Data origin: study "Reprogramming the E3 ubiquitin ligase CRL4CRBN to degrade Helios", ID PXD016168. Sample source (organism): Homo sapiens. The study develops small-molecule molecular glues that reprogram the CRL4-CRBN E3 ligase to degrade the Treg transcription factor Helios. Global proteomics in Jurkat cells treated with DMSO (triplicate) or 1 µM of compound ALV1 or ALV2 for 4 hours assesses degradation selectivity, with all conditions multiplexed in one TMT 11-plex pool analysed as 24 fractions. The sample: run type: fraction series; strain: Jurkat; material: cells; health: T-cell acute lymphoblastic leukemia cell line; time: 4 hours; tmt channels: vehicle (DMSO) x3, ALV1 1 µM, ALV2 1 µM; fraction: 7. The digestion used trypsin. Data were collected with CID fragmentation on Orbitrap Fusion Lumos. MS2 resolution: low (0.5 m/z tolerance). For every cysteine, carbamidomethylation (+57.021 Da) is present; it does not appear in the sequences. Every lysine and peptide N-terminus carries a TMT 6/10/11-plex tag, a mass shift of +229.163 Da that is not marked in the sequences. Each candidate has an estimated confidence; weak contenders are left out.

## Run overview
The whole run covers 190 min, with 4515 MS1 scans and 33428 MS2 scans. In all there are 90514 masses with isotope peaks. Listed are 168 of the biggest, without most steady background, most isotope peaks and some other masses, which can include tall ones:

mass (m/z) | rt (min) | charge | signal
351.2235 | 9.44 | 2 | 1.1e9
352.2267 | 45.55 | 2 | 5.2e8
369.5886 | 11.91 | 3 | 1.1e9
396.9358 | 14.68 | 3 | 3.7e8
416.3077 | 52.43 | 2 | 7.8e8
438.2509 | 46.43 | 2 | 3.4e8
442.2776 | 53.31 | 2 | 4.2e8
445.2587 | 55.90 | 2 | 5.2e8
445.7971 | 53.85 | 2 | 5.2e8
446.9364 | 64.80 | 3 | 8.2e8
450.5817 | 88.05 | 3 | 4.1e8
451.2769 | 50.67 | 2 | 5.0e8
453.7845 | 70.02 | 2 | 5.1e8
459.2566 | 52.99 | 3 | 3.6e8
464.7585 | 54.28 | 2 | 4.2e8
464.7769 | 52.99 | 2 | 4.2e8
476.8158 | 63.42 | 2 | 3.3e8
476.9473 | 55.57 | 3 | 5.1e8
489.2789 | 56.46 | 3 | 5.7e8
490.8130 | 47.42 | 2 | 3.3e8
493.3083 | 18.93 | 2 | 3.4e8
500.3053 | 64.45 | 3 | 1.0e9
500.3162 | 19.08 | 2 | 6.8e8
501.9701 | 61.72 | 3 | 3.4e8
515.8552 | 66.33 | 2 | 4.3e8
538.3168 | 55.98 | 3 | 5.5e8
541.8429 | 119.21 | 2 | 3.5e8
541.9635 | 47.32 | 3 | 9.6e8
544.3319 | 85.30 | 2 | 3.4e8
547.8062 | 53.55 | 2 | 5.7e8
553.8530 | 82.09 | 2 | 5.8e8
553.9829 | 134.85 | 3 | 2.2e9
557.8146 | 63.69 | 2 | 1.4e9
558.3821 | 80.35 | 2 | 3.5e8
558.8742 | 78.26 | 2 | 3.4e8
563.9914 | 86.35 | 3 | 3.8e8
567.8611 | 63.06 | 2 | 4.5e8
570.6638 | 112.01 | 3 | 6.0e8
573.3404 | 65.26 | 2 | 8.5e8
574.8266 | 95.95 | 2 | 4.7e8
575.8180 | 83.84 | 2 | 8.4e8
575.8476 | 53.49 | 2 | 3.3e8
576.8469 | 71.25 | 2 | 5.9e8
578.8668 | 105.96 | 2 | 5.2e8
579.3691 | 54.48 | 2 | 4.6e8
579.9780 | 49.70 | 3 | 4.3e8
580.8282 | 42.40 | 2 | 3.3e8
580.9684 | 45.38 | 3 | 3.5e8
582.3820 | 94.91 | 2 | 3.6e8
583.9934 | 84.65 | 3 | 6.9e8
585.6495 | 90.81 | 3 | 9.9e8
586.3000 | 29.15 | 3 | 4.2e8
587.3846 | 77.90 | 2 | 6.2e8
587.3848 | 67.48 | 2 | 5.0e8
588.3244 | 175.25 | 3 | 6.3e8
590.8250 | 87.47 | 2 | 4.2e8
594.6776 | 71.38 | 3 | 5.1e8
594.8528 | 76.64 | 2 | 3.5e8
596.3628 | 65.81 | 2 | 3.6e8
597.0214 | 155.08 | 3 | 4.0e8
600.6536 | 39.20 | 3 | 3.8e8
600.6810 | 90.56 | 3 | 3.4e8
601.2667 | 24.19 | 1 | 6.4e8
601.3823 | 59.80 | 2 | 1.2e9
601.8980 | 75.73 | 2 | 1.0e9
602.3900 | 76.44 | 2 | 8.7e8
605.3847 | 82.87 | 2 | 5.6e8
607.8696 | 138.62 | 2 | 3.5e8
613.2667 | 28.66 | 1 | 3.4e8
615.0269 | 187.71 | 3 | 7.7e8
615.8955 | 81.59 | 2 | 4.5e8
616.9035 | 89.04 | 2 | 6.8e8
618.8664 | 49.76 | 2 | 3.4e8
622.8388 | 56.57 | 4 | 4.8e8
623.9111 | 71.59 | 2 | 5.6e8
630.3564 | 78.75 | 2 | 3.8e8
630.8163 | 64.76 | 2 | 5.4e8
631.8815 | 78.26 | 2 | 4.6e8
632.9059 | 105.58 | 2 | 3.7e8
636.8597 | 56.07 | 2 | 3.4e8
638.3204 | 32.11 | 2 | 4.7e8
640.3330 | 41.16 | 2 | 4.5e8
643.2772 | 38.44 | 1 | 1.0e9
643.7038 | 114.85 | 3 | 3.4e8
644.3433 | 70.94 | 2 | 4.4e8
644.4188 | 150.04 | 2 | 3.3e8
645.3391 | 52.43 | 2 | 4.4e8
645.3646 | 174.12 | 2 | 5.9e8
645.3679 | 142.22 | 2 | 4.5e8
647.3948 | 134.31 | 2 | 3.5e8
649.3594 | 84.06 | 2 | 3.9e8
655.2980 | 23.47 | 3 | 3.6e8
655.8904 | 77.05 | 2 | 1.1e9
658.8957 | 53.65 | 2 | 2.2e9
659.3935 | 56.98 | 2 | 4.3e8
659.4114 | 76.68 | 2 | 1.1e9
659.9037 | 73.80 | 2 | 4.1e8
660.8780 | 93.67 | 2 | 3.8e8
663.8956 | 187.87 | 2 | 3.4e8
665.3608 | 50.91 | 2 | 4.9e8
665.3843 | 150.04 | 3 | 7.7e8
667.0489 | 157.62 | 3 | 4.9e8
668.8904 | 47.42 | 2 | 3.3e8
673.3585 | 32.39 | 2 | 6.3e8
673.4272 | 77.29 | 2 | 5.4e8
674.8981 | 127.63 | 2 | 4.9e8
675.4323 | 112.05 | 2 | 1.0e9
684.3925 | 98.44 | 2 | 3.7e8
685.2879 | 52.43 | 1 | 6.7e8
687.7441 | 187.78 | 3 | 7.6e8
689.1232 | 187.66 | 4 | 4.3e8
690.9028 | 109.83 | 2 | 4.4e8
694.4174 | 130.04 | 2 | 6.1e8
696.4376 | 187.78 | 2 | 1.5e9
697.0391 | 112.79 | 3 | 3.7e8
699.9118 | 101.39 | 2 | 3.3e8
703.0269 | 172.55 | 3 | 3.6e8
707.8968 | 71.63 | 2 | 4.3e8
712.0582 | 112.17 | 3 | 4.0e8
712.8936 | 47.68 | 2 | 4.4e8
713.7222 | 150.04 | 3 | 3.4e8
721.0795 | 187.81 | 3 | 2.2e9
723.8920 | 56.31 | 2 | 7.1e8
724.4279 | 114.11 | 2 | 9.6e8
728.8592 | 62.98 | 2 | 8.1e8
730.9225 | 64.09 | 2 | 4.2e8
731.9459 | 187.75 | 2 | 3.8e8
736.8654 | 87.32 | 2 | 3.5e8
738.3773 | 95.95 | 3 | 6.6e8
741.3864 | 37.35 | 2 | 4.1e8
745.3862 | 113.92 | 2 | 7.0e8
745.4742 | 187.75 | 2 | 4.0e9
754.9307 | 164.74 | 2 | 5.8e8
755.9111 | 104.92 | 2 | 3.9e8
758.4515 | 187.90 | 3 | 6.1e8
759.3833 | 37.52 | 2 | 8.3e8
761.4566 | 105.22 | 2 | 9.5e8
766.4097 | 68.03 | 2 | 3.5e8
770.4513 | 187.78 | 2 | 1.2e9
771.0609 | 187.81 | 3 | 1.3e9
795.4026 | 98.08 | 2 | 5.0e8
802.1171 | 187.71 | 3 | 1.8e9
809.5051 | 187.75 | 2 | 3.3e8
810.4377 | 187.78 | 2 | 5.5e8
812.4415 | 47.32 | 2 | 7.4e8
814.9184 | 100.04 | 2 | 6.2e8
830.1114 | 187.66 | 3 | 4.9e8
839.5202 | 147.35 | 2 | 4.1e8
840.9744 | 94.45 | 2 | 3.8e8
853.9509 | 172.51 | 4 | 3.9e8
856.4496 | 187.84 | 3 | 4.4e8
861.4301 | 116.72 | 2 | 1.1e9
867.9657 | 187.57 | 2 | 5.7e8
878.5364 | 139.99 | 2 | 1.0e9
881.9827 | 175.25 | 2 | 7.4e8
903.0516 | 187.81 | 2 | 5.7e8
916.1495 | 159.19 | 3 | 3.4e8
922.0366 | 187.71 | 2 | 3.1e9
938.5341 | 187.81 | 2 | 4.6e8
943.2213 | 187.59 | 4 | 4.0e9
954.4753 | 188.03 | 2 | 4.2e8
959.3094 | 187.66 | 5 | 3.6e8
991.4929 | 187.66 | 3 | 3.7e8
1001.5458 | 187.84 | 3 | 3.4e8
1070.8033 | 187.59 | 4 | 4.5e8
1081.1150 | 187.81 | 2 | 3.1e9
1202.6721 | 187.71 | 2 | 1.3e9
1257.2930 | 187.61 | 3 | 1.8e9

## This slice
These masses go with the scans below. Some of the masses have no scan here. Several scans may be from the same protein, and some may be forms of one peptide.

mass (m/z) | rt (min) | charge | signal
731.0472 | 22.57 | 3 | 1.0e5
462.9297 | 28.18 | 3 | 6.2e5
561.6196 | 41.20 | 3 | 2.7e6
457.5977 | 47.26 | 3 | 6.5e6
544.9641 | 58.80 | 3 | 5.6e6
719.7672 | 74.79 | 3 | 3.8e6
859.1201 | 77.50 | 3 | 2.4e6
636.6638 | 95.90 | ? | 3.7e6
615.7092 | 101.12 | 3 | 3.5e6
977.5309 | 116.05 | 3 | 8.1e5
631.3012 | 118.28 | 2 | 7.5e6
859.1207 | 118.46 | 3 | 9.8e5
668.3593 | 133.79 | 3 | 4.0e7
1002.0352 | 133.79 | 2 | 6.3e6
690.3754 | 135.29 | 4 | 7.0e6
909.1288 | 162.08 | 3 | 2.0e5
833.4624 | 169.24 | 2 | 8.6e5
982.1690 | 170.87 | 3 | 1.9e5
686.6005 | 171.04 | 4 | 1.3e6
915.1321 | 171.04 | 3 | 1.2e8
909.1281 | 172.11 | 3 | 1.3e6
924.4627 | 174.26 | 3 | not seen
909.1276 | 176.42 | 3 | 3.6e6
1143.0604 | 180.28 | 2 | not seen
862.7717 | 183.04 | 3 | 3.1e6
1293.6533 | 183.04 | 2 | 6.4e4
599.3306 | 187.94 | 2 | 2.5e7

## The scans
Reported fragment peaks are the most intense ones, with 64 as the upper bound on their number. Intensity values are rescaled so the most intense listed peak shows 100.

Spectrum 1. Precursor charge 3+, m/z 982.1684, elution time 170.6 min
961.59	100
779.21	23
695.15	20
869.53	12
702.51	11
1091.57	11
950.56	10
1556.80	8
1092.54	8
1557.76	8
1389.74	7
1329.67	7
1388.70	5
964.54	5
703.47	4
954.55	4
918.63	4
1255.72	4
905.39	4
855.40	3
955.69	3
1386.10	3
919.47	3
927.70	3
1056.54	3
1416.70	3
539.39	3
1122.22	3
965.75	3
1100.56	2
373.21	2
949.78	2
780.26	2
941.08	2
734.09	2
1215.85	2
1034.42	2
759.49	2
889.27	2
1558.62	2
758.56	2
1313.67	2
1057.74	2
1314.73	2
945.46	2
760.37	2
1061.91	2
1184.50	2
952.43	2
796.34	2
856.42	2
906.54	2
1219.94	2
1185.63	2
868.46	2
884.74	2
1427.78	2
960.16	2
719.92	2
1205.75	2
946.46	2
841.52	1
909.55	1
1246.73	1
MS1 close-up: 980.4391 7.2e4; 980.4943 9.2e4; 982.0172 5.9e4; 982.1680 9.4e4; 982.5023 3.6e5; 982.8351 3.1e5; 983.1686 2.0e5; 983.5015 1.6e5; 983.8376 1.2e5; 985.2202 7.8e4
Peak annotations:
539.39: b3
695.15: y12^2
702.51: b4
703.47: b4 M+1
758.56: y6
759.49: y13^2
779.21: b11^2
905.39: y7
906.54: y7 M+1
918.63: b14-H2O^2
1034.42: y8
1056.54: b7
1057.74: b7 M+1
1091.57: y9
1092.54: y9 M+1
1122.22: y19^2
1215.85: b19^2
1388.70: y12
1556.80: b11
1557.76: b11 M+1
Top candidate: PVLYPQEQENEPSIGEFNEQVLR
P(correct): 99%

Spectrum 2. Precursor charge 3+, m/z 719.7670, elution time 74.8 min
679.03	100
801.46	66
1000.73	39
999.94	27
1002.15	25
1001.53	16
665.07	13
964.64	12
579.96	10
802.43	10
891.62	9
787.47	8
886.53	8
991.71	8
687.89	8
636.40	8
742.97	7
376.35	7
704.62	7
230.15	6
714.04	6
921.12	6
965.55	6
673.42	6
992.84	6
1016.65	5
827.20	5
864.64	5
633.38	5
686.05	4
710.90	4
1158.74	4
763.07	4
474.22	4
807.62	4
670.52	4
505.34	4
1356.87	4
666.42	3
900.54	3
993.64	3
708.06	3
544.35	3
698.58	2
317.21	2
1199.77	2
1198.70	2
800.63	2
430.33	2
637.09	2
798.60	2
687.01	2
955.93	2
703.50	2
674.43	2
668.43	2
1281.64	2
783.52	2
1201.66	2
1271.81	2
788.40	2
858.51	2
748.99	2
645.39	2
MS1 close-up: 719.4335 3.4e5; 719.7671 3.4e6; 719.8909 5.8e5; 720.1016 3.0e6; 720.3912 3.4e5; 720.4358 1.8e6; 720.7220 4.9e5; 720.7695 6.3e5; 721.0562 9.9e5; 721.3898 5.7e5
Peak annotations:
317.21: b1
376.35: y1
430.33: b2
505.34: y2
544.35: b3
579.96: y6^2
633.38: y3
636.40: y7^2
673.42: b4
674.43: b4 M+1
679.03: b8^2
686.05: y8^2
742.97: y9^2
763.07: b10^2
787.47: b5
788.40: b5 M+1
801.46: y5
802.43: y5 M+1
807.62: y10^2
827.20: b11^2
864.64: y11^2
886.53: b6
891.62: b12^2
921.12: y12^2
1158.74: y6
1271.81: y7
1356.87: b8
Top candidate: SLNENVLKPAQEK
P(correct): 99%

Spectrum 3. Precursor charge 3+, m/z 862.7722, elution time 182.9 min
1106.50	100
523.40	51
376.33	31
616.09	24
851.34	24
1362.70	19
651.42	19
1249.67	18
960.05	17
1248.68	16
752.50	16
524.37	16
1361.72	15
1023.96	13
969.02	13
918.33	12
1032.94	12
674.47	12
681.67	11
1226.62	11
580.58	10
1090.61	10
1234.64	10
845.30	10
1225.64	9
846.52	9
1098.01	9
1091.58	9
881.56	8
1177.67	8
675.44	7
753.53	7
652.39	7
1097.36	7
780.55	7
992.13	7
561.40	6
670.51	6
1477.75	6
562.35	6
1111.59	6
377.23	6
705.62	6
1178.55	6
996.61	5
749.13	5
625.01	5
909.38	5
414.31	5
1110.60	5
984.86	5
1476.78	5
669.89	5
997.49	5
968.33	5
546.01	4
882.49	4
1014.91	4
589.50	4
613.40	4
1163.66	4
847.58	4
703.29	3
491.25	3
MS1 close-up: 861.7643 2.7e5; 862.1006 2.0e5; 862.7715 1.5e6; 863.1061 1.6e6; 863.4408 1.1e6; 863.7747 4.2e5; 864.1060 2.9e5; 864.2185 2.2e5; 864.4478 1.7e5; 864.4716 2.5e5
Peak annotations:
376.33: y1
377.23: y1 M+1
414.31: b2
523.40: y2
524.37: y2 M+1
561.40: b3
580.58: b9-H2O^2
589.50: b9^2
613.40: y8^2
616.09: b10-H2O^2
625.01: b10^2
651.42: y3
652.39: y3 M+1
669.89: y9^2
674.47: b4
681.67: b11^2
705.62: y10^2
749.13: y11^2
752.50: y4
753.53: y4 M+1
881.56: y5
882.49: y5 M+1
918.33: b15^2
996.61: y6
1032.94: b17^2
1090.61: b8
1106.50: b18^2
1110.60: y7
1177.67: b9
1178.55: b9 M+1
1225.64: y8
1248.68: b10
1361.72: b11
1476.78: b12
Top candidate: IAFLGDDESALDNDETQFK
P(correct): 99%

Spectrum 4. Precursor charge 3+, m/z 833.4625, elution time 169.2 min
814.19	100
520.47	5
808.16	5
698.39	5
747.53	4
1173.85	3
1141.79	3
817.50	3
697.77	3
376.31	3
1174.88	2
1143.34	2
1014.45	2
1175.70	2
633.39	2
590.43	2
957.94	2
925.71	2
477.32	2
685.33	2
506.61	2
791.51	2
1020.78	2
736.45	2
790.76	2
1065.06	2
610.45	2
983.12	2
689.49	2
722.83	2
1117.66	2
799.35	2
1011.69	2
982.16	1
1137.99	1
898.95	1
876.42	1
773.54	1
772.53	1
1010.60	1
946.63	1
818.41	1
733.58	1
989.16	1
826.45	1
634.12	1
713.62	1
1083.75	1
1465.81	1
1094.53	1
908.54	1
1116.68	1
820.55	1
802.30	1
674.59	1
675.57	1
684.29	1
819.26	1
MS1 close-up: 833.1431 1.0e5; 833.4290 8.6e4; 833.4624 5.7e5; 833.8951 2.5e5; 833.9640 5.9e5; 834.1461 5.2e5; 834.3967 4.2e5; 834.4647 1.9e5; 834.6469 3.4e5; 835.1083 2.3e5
Peak annotations: -
Top candidate: not identified

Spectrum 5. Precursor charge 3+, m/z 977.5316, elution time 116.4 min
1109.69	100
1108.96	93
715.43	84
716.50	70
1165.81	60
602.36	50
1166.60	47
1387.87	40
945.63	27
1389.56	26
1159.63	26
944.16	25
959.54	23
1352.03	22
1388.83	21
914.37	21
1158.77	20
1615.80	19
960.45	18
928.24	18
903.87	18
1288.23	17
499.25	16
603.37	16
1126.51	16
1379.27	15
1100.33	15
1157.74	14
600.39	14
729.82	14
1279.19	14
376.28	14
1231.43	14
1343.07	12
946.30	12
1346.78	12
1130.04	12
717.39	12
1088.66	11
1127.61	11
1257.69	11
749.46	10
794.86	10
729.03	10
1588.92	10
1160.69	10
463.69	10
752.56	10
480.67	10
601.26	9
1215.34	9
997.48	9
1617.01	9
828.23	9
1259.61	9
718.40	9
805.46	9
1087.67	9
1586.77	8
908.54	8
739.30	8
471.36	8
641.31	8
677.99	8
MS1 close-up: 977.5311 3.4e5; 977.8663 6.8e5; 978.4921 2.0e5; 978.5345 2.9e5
Peak annotations:
376.28: y1
471.36: b2
600.39: b3
602.36: y3
603.37: y3 M+1
715.43: b4
739.30: y16^3
908.54: b6-H2O
959.54: y4
997.48: b7
1087.67: y5
1108.96: y16^2
1126.51: b8
1127.61: b8 M+1
1158.77: y6
1257.69: y7 or b9
1586.77: b12
Top candidate: QLEDPNAEMSELSVAQKPEK
P(correct): 99%

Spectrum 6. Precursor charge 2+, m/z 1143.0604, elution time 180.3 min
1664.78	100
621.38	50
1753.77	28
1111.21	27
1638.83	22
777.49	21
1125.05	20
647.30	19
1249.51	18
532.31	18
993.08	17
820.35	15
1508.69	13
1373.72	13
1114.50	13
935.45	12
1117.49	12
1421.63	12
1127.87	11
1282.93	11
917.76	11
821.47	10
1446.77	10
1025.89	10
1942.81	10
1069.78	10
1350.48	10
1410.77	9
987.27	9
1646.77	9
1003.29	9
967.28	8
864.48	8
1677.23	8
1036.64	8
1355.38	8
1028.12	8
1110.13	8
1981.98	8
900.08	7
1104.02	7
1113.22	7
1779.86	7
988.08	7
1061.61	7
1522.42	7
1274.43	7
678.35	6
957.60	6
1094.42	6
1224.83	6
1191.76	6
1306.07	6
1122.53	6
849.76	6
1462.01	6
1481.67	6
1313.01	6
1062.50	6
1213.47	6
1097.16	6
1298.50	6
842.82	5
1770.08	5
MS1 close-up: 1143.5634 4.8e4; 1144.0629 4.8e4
Peak annotations:
532.31: y4
621.38: b3
647.30: y5
678.35: b4
777.49: b5
864.48: b6
935.45: b7
1036.64: b8
1061.61: y8
1062.50: y8 M+1
1249.51: y10
1350.48: y11
1410.77: b11
1421.63: y12
1508.69: y13
1638.83: b13
1646.77: y15-H2O
1664.78: y15
1753.77: b14
1779.86: y16
1942.81: y17
1981.98: b16
Top candidate: LYDGVSATSTWLDDVEER
P(correct): 99%

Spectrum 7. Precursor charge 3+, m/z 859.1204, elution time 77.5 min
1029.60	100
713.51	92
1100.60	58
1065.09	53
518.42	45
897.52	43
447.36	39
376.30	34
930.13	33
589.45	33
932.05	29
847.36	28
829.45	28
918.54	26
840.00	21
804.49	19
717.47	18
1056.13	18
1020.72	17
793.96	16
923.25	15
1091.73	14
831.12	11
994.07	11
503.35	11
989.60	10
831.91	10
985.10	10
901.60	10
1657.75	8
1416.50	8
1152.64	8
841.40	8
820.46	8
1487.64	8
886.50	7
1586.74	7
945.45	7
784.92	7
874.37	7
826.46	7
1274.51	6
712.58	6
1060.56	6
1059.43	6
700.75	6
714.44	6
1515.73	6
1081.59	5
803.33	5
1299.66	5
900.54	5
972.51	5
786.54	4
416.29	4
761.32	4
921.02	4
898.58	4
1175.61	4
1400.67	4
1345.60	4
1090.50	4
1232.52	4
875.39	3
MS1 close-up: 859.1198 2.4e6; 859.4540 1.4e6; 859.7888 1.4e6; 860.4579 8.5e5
Peak annotations:
376.30: y1
416.29: b2
447.36: y2
503.35: b3
518.42: y3
589.45: y4
712.58: y12^2
713.51: b5
714.44: b5 M+1
717.47: y5
784.92: b14-H2O^2
786.54: y6-H2O
793.96: b14^2
804.49: y6
820.46: b15-H2O^2
829.45: b15^2
831.12: y15-H2O^2
840.00: y15^2
886.50: b16^2
897.52: b7
898.58: b7 M+1
900.54: y7-H2O
901.60: y7-NH3
918.54: y7
921.02: b17-H2O^2
923.25: y17-H2O^2
930.13: b17^2
932.05: y17^2
972.51: y8-NH3
985.10: b18-H2O^2
989.60: y8
994.07: b18^2
1020.72: b19-H2O^2
1029.60: b19^2
1056.13: b20-H2O^2
1060.56: y9
1065.09: b20^2
1081.59: b9
1091.73: b21-H2O^2
1100.60: b21^2
1152.64: b10
1175.61: y10
1299.66: b11
1400.67: b12
1515.73: b13
1586.74: b14
1657.75: b15
Top candidate: VSSPLPSPSAM(ox)TDAANSQAAAK
P(correct): 99%

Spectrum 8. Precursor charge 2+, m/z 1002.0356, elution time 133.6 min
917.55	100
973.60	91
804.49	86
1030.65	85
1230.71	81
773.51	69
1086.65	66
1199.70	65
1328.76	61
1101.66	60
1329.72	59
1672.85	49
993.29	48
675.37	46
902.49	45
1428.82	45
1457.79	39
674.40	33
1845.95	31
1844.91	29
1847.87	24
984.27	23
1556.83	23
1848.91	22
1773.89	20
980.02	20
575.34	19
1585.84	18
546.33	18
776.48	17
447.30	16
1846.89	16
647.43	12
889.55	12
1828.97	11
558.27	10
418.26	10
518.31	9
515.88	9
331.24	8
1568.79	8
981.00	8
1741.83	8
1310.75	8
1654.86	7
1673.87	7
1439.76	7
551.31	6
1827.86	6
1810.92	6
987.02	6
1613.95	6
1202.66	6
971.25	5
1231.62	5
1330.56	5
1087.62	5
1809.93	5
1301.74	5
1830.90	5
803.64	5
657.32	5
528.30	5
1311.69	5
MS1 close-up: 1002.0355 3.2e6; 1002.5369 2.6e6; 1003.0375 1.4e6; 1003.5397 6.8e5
Peak annotations:
331.24: b1
418.26: b2
447.30: y4
518.31: a3
528.30: b3-H2O
546.33: b3
558.27: y5-NH3
575.34: y5
647.43: a4
674.40: y6
675.37: b4
773.51: y7
776.48: a5
804.49: b5
889.55: a6
902.49: y8
917.55: b6
973.60: y9
993.29: prec-H2O^2
1030.65: b7
1086.65: y10
1087.62: y10 M+1
1101.66: b8
1199.70: y11
1202.66: a9
1230.71: b9
1231.62: b9 M+1
1301.74: a10
1310.75: y12-H2O
1328.76: y12
1428.82: b11
1439.76: y13-H2O
1457.79: y13
1556.83: b12
1568.79: y14-NH3
1585.84: y14
1613.95: b13
1654.86: y15-H2O
1672.85: y15
1673.87: y15 M+1
1741.83: b14
1828.97: b15
Top candidate: TSQEELLAEVVQGQSR
P(correct): 99%

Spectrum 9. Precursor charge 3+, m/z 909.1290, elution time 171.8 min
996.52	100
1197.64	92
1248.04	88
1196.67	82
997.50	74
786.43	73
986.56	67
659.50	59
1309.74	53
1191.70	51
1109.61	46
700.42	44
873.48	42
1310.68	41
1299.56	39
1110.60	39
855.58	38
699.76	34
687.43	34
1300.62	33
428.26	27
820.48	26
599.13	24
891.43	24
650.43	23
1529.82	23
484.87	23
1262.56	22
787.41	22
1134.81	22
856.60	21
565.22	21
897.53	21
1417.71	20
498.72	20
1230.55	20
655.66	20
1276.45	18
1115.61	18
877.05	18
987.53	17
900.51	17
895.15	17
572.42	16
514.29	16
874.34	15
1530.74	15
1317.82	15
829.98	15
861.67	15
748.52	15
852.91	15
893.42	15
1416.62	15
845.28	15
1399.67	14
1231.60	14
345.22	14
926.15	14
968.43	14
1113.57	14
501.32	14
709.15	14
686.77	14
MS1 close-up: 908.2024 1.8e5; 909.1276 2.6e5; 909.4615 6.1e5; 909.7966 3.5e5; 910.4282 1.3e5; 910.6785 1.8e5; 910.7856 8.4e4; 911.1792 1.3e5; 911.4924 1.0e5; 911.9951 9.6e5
Peak annotations:
345.22: y3 or b1
501.32: b3
572.42: b4
599.13: y11^2
655.66: y12^2
659.50: b11^2 or a5
687.43: b5
709.15: b12^2
748.52: y14^2
786.43: b6
787.41: b6 M+1
861.67: y16-H2O^2
873.48: b7
874.34: b7 M+1
891.43: y8-H2O
986.56: b8
987.53: b8 M+1
996.52: y9
997.50: y9 M+1
1109.61: y10
1110.60: y10 M+1
1115.61: b9
1134.81: b20^2
1196.67: y11
1230.55: b10
1231.60: b10 M+1
1248.04: b22^2
1276.45: b23^2
1309.74: y12
1310.68: y12 M+1
1317.82: b11
1416.62: b12
1529.82: b13
1530.74: b13 M+1
Top candidate: DGVADVSIEDSVISLSGD(-h2o)HCIIGR
P(correct): 60%
Other candidates: DGVADVSIEDSVISLS(-h2o)GDHCIIGR (prob. 20%); DGVADVSIEDSVIS(-h2o)LSGDHCIIGR (prob. 5%)
Positional isomers that this scan does not fully resolve.

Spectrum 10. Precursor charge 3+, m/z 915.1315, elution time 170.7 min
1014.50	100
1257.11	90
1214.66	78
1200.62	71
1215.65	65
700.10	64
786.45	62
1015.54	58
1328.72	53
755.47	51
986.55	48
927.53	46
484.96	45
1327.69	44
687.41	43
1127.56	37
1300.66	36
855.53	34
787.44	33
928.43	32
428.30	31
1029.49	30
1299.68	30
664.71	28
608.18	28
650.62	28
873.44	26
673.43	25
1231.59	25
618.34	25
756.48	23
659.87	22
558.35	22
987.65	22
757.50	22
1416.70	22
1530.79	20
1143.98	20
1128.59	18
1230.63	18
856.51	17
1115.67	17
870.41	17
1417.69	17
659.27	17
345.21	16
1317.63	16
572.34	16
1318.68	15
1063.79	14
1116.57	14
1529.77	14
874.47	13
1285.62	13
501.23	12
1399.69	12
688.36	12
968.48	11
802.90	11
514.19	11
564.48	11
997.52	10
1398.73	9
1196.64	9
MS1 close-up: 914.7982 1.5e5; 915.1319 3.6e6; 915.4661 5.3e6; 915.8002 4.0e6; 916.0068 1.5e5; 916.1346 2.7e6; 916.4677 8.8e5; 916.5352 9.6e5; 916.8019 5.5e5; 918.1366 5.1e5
Peak annotations:
345.21: y3 or b1
501.23: b3
558.35: b9^2
564.48: y10^2
572.34: b4
618.34: y5
664.71: y12^2
687.41: b5
688.36: b5 M+1
700.10: b12-H2O^2
755.47: y6
756.48: y6 M+1
786.45: b6
787.44: b6 M+1
870.41: y7
873.44: b7
874.47: b7 M+1
927.53: y8
928.43: y8 M+1
968.48: b8-H2O
986.55: b8
987.65: b8 M+1
997.52: y9-NH3
1014.50: y9
1015.54: y9 M+1
1029.49: y19^2
1063.79: b19^2
1115.67: b9
1116.57: b9 M+1
1127.56: y10
1128.59: y10 M+1
1143.98: b20^2
1196.64: y11-H2O
1214.66: y11
1215.65: y11 M+1
1230.63: b10
1257.11: b22^2
1285.62: b23^2
1299.68: b11-H2O
1317.63: b11
1318.68: b11 M+1
1327.69: y12
1398.73: b12-H2O
1416.70: b12
1417.69: b12 M+1
1529.77: b13
Top candidate: DGVADVSIEDSVISLSGDHCIIGR
P(correct): 99%

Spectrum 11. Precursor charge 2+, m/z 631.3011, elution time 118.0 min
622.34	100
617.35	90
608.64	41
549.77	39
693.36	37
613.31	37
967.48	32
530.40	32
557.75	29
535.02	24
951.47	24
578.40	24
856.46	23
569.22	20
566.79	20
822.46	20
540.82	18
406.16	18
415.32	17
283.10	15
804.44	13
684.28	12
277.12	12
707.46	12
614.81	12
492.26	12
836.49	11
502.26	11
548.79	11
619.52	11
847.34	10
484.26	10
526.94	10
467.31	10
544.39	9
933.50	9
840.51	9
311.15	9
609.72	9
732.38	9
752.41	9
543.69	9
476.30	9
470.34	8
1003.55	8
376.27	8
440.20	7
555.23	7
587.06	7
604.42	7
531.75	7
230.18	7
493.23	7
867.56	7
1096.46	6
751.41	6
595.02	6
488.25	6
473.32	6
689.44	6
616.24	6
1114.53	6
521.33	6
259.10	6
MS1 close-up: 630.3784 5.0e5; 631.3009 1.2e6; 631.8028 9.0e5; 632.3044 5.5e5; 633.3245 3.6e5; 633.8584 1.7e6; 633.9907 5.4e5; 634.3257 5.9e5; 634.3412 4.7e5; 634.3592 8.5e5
Peak annotations: -
Top candidate: no peptide assigned

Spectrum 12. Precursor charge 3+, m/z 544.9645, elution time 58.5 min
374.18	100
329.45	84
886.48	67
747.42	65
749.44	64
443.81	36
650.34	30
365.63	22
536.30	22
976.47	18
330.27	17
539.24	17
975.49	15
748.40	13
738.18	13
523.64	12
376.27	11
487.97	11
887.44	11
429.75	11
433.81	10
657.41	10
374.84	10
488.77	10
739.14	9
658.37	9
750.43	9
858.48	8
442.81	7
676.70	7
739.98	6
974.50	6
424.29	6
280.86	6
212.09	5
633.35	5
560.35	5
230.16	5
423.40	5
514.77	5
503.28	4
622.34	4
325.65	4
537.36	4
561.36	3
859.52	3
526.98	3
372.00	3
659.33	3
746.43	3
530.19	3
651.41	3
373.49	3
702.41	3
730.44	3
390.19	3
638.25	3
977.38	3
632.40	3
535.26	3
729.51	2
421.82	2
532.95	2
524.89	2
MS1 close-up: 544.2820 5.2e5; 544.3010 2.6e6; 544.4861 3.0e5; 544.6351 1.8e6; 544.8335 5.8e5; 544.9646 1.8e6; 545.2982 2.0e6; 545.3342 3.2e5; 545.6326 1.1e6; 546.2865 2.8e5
Peak annotations:
374.18: y4^2
376.27: y1
390.19: b1
442.81: y5^2
443.81: b5^2
503.28: b2
536.30: y2
537.36: y2 M+1
539.24: prec-H2O^3
650.34: y3 or b3
747.42: y4
748.40: y4 M+1
749.44: b4
750.43: b4 M+1
886.48: b5
887.44: b5 M+1
Top candidate: CLFVHPNCK
P(correct): 99%

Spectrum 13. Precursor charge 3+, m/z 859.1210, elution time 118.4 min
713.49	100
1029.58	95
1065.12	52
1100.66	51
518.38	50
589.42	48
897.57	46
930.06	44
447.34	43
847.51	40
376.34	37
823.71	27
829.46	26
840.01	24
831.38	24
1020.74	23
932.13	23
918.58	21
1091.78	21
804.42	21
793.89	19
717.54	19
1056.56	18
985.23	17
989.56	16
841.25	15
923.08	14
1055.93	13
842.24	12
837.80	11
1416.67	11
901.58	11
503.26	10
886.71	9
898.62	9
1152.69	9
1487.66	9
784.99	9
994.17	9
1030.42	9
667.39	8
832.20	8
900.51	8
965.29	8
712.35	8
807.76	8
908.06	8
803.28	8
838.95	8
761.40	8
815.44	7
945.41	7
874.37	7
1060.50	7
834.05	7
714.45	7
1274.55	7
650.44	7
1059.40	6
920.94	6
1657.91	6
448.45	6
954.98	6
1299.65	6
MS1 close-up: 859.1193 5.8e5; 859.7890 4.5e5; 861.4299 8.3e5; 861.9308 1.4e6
The same precursor as scan 7, but 41 min later. The peaks in common include that scan's y5, y6, y7, y8, y9, y12^2, y15^2 and y17^2.
Peak annotations:
376.34: y1
447.34: y2
448.45: y2 M+1
503.26: b3
518.38: y3
589.42: y4
650.44: b11^2
712.35: y12^2
713.49: b5
714.45: b5 M+1
717.54: y5
784.99: b14-H2O^2
793.89: b14^2
804.42: y6
829.46: b15^2
840.01: y15^2
874.37: y16-H2O^2
886.71: b16^2
897.57: b7
898.62: b7 M+1
900.51: y7-H2O
901.58: y7-NH3
918.58: y7
920.94: b17-H2O^2
923.08: y17-H2O^2
930.06: b17^2
932.13: y17^2
985.23: b18-H2O^2
989.56: y8
994.17: b18^2
1020.74: b19-H2O^2
1029.58: b19^2
1060.50: y9
1065.12: b20^2
1091.78: b21-H2O^2
1100.66: b21^2
1152.69: b10
1299.65: b11
1657.91: b15
Top candidate: VSSPLPSPSAM(ox)TDAANSQAAAK
P(correct): 99%

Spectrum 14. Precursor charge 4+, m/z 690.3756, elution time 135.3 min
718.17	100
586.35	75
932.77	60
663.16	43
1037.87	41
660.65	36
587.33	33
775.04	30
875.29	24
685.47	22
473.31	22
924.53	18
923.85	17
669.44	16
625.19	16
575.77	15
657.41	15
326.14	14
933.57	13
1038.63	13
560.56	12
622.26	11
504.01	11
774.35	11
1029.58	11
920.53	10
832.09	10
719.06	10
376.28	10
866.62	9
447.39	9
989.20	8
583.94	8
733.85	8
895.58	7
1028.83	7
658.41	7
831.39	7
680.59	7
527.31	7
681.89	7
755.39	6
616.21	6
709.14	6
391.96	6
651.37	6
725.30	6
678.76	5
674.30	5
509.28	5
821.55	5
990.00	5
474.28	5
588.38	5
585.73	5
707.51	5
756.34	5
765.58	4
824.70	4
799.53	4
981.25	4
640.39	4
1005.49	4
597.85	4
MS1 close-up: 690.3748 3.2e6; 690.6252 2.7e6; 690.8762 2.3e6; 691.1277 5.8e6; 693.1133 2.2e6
Peak annotations:
376.28: y1
447.39: y5^2
473.31: b2
474.28: b2 M+1
504.01: y6^2
560.56: y7^2
583.94: y13^3
586.35: b3
587.33: b3 M+1
622.26: y14^3
625.19: y8^2
660.65: y9^2
663.16: b10^2
685.47: b4
718.17: y10^2
774.35: y11^2
831.39: y12^2
875.29: y13^2
895.58: b6
932.77: y14^2
989.20: y15^2
1037.87: y16^2
Top candidate: NEIVPIDSNLDAEILQDHHK
P(correct): 99%

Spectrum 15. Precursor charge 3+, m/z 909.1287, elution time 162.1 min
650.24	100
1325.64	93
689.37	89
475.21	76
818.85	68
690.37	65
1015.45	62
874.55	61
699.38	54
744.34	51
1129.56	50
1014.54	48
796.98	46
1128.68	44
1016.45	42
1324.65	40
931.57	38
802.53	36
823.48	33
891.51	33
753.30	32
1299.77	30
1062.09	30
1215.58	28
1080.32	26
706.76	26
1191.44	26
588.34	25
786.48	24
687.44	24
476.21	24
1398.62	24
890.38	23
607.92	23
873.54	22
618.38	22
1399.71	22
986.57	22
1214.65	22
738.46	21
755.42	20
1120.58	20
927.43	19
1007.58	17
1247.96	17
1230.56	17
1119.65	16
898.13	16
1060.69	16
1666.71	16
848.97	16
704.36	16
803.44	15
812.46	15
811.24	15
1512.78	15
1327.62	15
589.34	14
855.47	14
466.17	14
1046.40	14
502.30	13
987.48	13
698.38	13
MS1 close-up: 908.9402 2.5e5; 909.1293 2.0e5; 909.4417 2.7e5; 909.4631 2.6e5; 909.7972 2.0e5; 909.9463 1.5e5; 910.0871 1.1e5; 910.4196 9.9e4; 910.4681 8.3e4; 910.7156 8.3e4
Compared with scan 10, this peptide measures about 18.01 Da lighter. Recurring here: scan 10's b8, b10, y5, y6, y8, y9, y11 and y12. Shifted by that mass, divided by the ion's charge: that scan's b11 to 1299.77, b12 to 1398.62, b22^2 to 1247.96.
Peak annotations:
607.92: y11^2
618.38: y5
687.44: b5
738.46: y6-NH3
755.42: y6
786.48: b6
855.47: b7-H2O
873.54: b7
927.43: y8
986.57: b8
987.48: b8 M+1
1014.54: y9
1191.44: y23^2 or b21^2
1214.65: y11
1230.56: b10
1247.96: b22^2
1299.77: b11
1327.62: y12
1398.62: b12
1399.71: b12 M+1
Top candidate: DGVADVSIEDS(-h2o)VISLSGDHCIIGR
P(correct): 65%
Other candidates: DGVADVSIED(-h2o)SVISLSGDHCIIGR (prob. 15%); DGVADVSIE(-h2o)DSVISLSGDHCIIGR (prob. 5%)
Positional isomers that this scan does not fully resolve.

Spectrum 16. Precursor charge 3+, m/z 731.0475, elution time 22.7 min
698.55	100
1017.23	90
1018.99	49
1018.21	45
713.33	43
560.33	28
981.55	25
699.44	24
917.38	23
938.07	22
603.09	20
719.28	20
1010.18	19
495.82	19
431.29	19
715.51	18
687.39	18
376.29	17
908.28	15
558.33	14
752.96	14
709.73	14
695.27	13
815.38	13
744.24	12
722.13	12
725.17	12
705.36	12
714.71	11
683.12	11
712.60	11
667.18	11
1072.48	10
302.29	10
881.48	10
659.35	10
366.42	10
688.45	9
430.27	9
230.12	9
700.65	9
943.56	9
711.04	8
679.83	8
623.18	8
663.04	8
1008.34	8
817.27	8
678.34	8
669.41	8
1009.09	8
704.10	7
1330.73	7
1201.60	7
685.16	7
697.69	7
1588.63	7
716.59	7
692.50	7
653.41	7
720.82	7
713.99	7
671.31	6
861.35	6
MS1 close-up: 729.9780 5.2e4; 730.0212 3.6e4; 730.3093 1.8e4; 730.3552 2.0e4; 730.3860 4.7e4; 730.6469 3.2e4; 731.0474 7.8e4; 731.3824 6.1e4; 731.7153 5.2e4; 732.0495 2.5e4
Peak annotations:
302.29: y3^2
376.29: y1
430.27: b2
431.29: y5^2
495.82: y6^2
558.33: b3
560.33: y7^2
659.35: a4
669.41: b4-H2O
679.83: y9-H2O^2
687.39: b4
688.45: b4 M+1
715.51: y4-NH3
716.59: y4-NH3 M+1
725.17: prec-H2O^3
752.96: y10^2
815.38: b5
817.27: y11^2
861.35: y5
881.48: y12^2
908.28: b13^2
938.07: y13^2
943.56: b6
1072.48: b7
1201.60: b8
1330.73: b9
1588.63: b11
Top candidate: SLQEQQEEEEEARK
P(correct): 99%

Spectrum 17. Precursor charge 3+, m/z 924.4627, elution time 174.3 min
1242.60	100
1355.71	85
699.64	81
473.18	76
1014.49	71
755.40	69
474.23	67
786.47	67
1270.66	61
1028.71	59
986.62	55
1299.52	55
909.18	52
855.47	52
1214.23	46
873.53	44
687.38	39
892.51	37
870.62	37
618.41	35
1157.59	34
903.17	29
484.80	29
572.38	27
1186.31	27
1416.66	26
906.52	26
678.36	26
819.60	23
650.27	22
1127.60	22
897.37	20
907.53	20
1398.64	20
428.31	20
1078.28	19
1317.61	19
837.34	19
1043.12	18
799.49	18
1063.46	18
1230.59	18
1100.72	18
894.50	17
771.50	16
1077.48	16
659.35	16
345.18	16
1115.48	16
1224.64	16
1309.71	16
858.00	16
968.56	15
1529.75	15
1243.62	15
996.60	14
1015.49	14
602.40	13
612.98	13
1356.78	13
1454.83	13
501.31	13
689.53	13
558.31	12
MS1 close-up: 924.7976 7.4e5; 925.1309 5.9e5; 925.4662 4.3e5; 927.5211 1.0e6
Relative to scan 10, the neutral mass is about 27.99 Da heavier. Recurring here: scan 10's b10, b11, b12, b13, y5, y6, y9 and y10. Moved by the same mass, divided by the ion's charge: scan 10's b19^2 to 1077.48, b20^2 to 1157.59, b22^2 to 1270.66, b23^2 to 1299.52, y11 to 1242.60.
Peak annotations:
345.18: y3 or b1
501.31: b3
558.31: b9^2
572.38: b4
618.41: y5
659.35: b11^2 or a5
678.36: y12^2
687.38: b5
755.40: y6
771.50: y14^2
786.47: b6
855.47: b7-H2O
870.62: y7 or b15-H2O^2
873.53: b7
968.56: b8-H2O
986.62: b8
996.60: y9-H2O
1014.49: y9
1015.49: y9 M+1
1043.12: y19^2
1077.48: b19^2
1100.72: y20^2
1115.48: b9
1127.60: y10
1157.59: b20^2
1214.23: y23^2 or b21^2
1224.64: y11-H2O
1230.59: b10
1242.60: y11
1243.62: y11 M+1
1270.66: b22^2
1299.52: b23^2
1317.61: b11
1355.71: y12
1356.78: y12 M+1
1416.66: b12
1454.83: y13
1529.75: b13
Top candidate: DGVADVSIEDSVIS(fo)LSGDHCIIGR
P(correct): 90%

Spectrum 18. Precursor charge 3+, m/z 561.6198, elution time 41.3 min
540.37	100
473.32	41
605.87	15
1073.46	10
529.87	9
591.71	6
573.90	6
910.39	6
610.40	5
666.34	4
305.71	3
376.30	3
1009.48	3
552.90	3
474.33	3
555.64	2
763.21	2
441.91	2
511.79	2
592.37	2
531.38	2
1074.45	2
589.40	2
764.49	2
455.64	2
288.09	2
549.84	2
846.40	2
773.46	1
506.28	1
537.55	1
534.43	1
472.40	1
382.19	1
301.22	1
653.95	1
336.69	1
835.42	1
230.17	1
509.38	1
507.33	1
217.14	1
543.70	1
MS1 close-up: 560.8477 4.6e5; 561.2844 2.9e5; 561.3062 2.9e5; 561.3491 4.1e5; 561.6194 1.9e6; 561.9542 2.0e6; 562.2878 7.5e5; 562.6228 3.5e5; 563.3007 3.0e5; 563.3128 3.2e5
Peak annotations:
305.71: y3^2
376.30: y1
473.32: y2
474.33: y2 M+1
555.64: prec-H2O^3
605.87: b7^2
610.40: y3
666.34: b3
763.21: b4
773.46: y4
910.39: b5
1073.46: b6
1074.45: b6 M+1
Top candidate: M(ox)ECPFYHPK
P(correct): 99%

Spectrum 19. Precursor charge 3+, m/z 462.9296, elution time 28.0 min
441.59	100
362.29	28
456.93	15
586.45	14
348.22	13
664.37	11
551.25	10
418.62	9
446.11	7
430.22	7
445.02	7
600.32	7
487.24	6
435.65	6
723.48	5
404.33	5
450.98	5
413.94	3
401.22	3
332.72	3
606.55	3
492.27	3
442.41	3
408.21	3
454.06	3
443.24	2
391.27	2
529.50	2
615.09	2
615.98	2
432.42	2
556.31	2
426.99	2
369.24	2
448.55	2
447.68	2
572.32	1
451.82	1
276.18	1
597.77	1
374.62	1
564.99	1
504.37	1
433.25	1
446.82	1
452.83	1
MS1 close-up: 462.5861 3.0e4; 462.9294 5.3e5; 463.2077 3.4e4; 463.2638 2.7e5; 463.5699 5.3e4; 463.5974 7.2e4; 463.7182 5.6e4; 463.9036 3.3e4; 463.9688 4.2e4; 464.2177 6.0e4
Peak annotations:
332.72: y5^2
362.29: b5^2
401.22: y6^2
404.33: y3
418.62: b6^2
456.93: prec-H2O^3
492.27: b7^2
529.50: b3
551.25: y4
586.45: b4
664.37: y5
723.48: b5
Top candidate: VLSGHLM(ox)QTR
P(correct): 99%

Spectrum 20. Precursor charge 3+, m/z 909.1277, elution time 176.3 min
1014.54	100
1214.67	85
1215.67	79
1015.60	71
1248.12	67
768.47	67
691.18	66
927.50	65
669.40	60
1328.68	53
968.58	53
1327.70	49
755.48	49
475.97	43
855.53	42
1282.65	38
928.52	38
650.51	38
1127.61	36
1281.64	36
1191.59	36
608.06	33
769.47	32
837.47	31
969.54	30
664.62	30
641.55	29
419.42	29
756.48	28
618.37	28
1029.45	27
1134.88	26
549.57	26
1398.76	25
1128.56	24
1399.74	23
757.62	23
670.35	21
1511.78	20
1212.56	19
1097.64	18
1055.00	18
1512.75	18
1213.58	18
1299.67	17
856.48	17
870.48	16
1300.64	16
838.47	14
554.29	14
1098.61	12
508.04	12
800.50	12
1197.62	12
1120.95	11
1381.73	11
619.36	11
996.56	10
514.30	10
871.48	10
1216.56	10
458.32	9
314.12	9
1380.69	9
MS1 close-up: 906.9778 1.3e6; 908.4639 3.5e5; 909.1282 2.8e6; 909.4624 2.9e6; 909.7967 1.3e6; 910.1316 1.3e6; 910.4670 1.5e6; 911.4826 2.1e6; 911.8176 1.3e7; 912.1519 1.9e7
Against scan 10, the neutral mass is about 18.01 Da lighter. Recurring here: scan 10's y7, y8, y9, y10, y11, y12, y12^2 and y19^2. Moved by the same mass: that scan's b4 to 554.29, b5 to 669.40, b6 to 768.47, b7 to 855.53, b8 to 968.58.
Peak annotations:
458.32: y4
508.04: y9^2
549.57: b9^2
554.29: b4
608.06: y11^2
618.37: y5
619.36: y5 M+1
664.62: y12^2
669.40: b5
670.35: b5 M+1
691.18: b12-H2O^2
755.48: y6
768.47: b6
769.47: b6 M+1
837.47: b7-H2O
838.47: b7-H2O M+1
855.53: b7
870.48: y7
871.48: y7 M+1
927.50: y8
968.58: b8
969.54: b8 M+1
996.56: y9-H2O
1014.54: y9
1015.60: y9 M+1
1029.45: y19^2
1055.00: b19^2
1097.64: b9
1098.61: b9 M+1
1127.61: y10
1128.56: y10 M+1
1134.88: b20^2
1197.62: y11-NH3
1212.56: b10
1213.58: b10 M+1
1214.67: y11
1215.67: y11 M+1
1281.64: b11-H2O
1299.67: b11
1300.64: b11 M+1
1327.70: y12
1398.76: b12
1399.74: b12 M+1
1511.78: b13
1512.75: b13 M+1
Top candidate: D(-h2o)GVADVSIEDSVISLSGDHCIIGR
P(correct): 75%
Other candidates: DGVAD(-h2o)VSIEDSVISLSGDHCIIGR (prob. 10%)
Positional isomers that this scan does not fully resolve.

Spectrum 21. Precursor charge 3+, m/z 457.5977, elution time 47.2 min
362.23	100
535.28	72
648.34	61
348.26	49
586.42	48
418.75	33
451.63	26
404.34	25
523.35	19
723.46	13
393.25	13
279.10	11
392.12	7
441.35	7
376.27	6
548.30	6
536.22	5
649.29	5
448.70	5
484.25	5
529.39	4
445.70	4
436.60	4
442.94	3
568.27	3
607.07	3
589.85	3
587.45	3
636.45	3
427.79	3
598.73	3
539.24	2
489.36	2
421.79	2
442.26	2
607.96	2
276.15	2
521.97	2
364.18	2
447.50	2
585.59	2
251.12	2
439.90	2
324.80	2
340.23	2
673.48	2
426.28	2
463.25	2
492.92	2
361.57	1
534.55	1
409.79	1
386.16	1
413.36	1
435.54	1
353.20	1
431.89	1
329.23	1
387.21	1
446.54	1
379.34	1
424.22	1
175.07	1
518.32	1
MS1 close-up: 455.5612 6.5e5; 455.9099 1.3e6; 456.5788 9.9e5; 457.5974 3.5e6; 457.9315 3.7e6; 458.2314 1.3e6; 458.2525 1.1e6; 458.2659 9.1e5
Relative to scan 19, this peptide measures about 16.00 Da lighter. Recurring here: scan 19's b3, b4, b5, b5^2, b6^2 and y3. Moved by the same mass, divided by the ion's charge: scan 19's y4 to 535.28, y5 to 648.34, y6^2 to 393.25.
Peak annotations:
276.15: y2
348.26: y9^3
362.23: b5^2
393.25: y6^2
404.34: y3
418.75: b6^2
421.79: y7^2
451.63: prec-H2O^3
521.97: y9^2
529.39: b3
535.28: y4
536.22: y4 M+1
548.30: b8^2
586.42: b4
587.45: b4 M+1
648.34: y5
649.29: y5 M+1
723.46: b5
Top candidate: VLSGHLMQTR
P(correct): 99%

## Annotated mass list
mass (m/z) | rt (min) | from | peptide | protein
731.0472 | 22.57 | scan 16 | SLQEQQEEEEEARK | MYH10
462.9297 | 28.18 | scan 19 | VLSGHLM(ox)QTR | ZC3H14
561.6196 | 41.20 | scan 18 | M(ox)ECPFYHPK | ZC3H14
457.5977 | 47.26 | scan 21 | VLSGHLMQTR | ZC3H14
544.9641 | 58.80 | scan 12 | CLFVHPNCK | ZC3H14
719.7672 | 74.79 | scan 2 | SLNENVLKPAQEK | ARFGAP1
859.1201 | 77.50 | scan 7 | VSSPLPSPSAM(ox)TDAANSQAAAK | GATAD2B
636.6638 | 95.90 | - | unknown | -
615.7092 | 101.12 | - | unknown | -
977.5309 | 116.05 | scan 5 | QLEDPNAEMSELSVAQKPEK | a variant or close relative of ZC3H14
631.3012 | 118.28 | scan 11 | unknown | -
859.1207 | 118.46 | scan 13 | VSSPLPSPSAM(ox)TDAANSQAAAK | GATAD2B
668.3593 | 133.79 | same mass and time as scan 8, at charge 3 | TSQEELLAEVVQGQSR | ZC3H14
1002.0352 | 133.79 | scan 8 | TSQEELLAEVVQGQSR | ZC3H14
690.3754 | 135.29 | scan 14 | NEIVPIDSNLDAEILQDHHK | SYNE1
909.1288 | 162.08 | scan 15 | DGVADVSIEDS(-h2o)VISLSGDHCIIGR (site uncertain) | SOD1
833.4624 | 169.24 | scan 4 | unknown | -
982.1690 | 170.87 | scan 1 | PVLYPQEQENEPSIGEFNEQVLR | SIK2
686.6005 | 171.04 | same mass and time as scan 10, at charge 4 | DGVADVSIEDSVISLSGDHCIIGR | SOD1
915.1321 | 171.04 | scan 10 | DGVADVSIEDSVISLSGDHCIIGR | SOD1
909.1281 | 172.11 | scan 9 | DGVADVSIEDSVISLSGD(-h2o)HCIIGR (site uncertain) | SOD1
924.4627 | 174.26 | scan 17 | DGVADVSIEDSVIS(fo)LSGDHCIIGR | SOD1
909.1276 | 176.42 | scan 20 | D(-h2o)GVADVSIEDSVISLSGDHCIIGR (site uncertain) | SOD1
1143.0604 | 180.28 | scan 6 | LYDGVSATSTWLDDVEER | SYNE1
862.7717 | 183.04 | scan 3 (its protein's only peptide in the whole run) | IAFLGDDESALDNDETQFK | MTMR12 (rests on one peptide)
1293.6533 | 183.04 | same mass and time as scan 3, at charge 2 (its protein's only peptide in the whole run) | IAFLGDDESALDNDETQFK | MTMR12 (rests on one peptide)
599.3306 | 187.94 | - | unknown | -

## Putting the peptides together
- Scans 5, 8, 12, 18, 19 and 21: 5 peptides of Zinc finger CCCH domain-containing protein 14 (ZC3H14, Q6PJT7) or of its close relatives.
- Scans 6 and 14: 2 peptides of Nesprin-1 (SYNE1, Q8NF91). These scans cover residues 6383-6400 and 8574-8593 of its 8797 residues.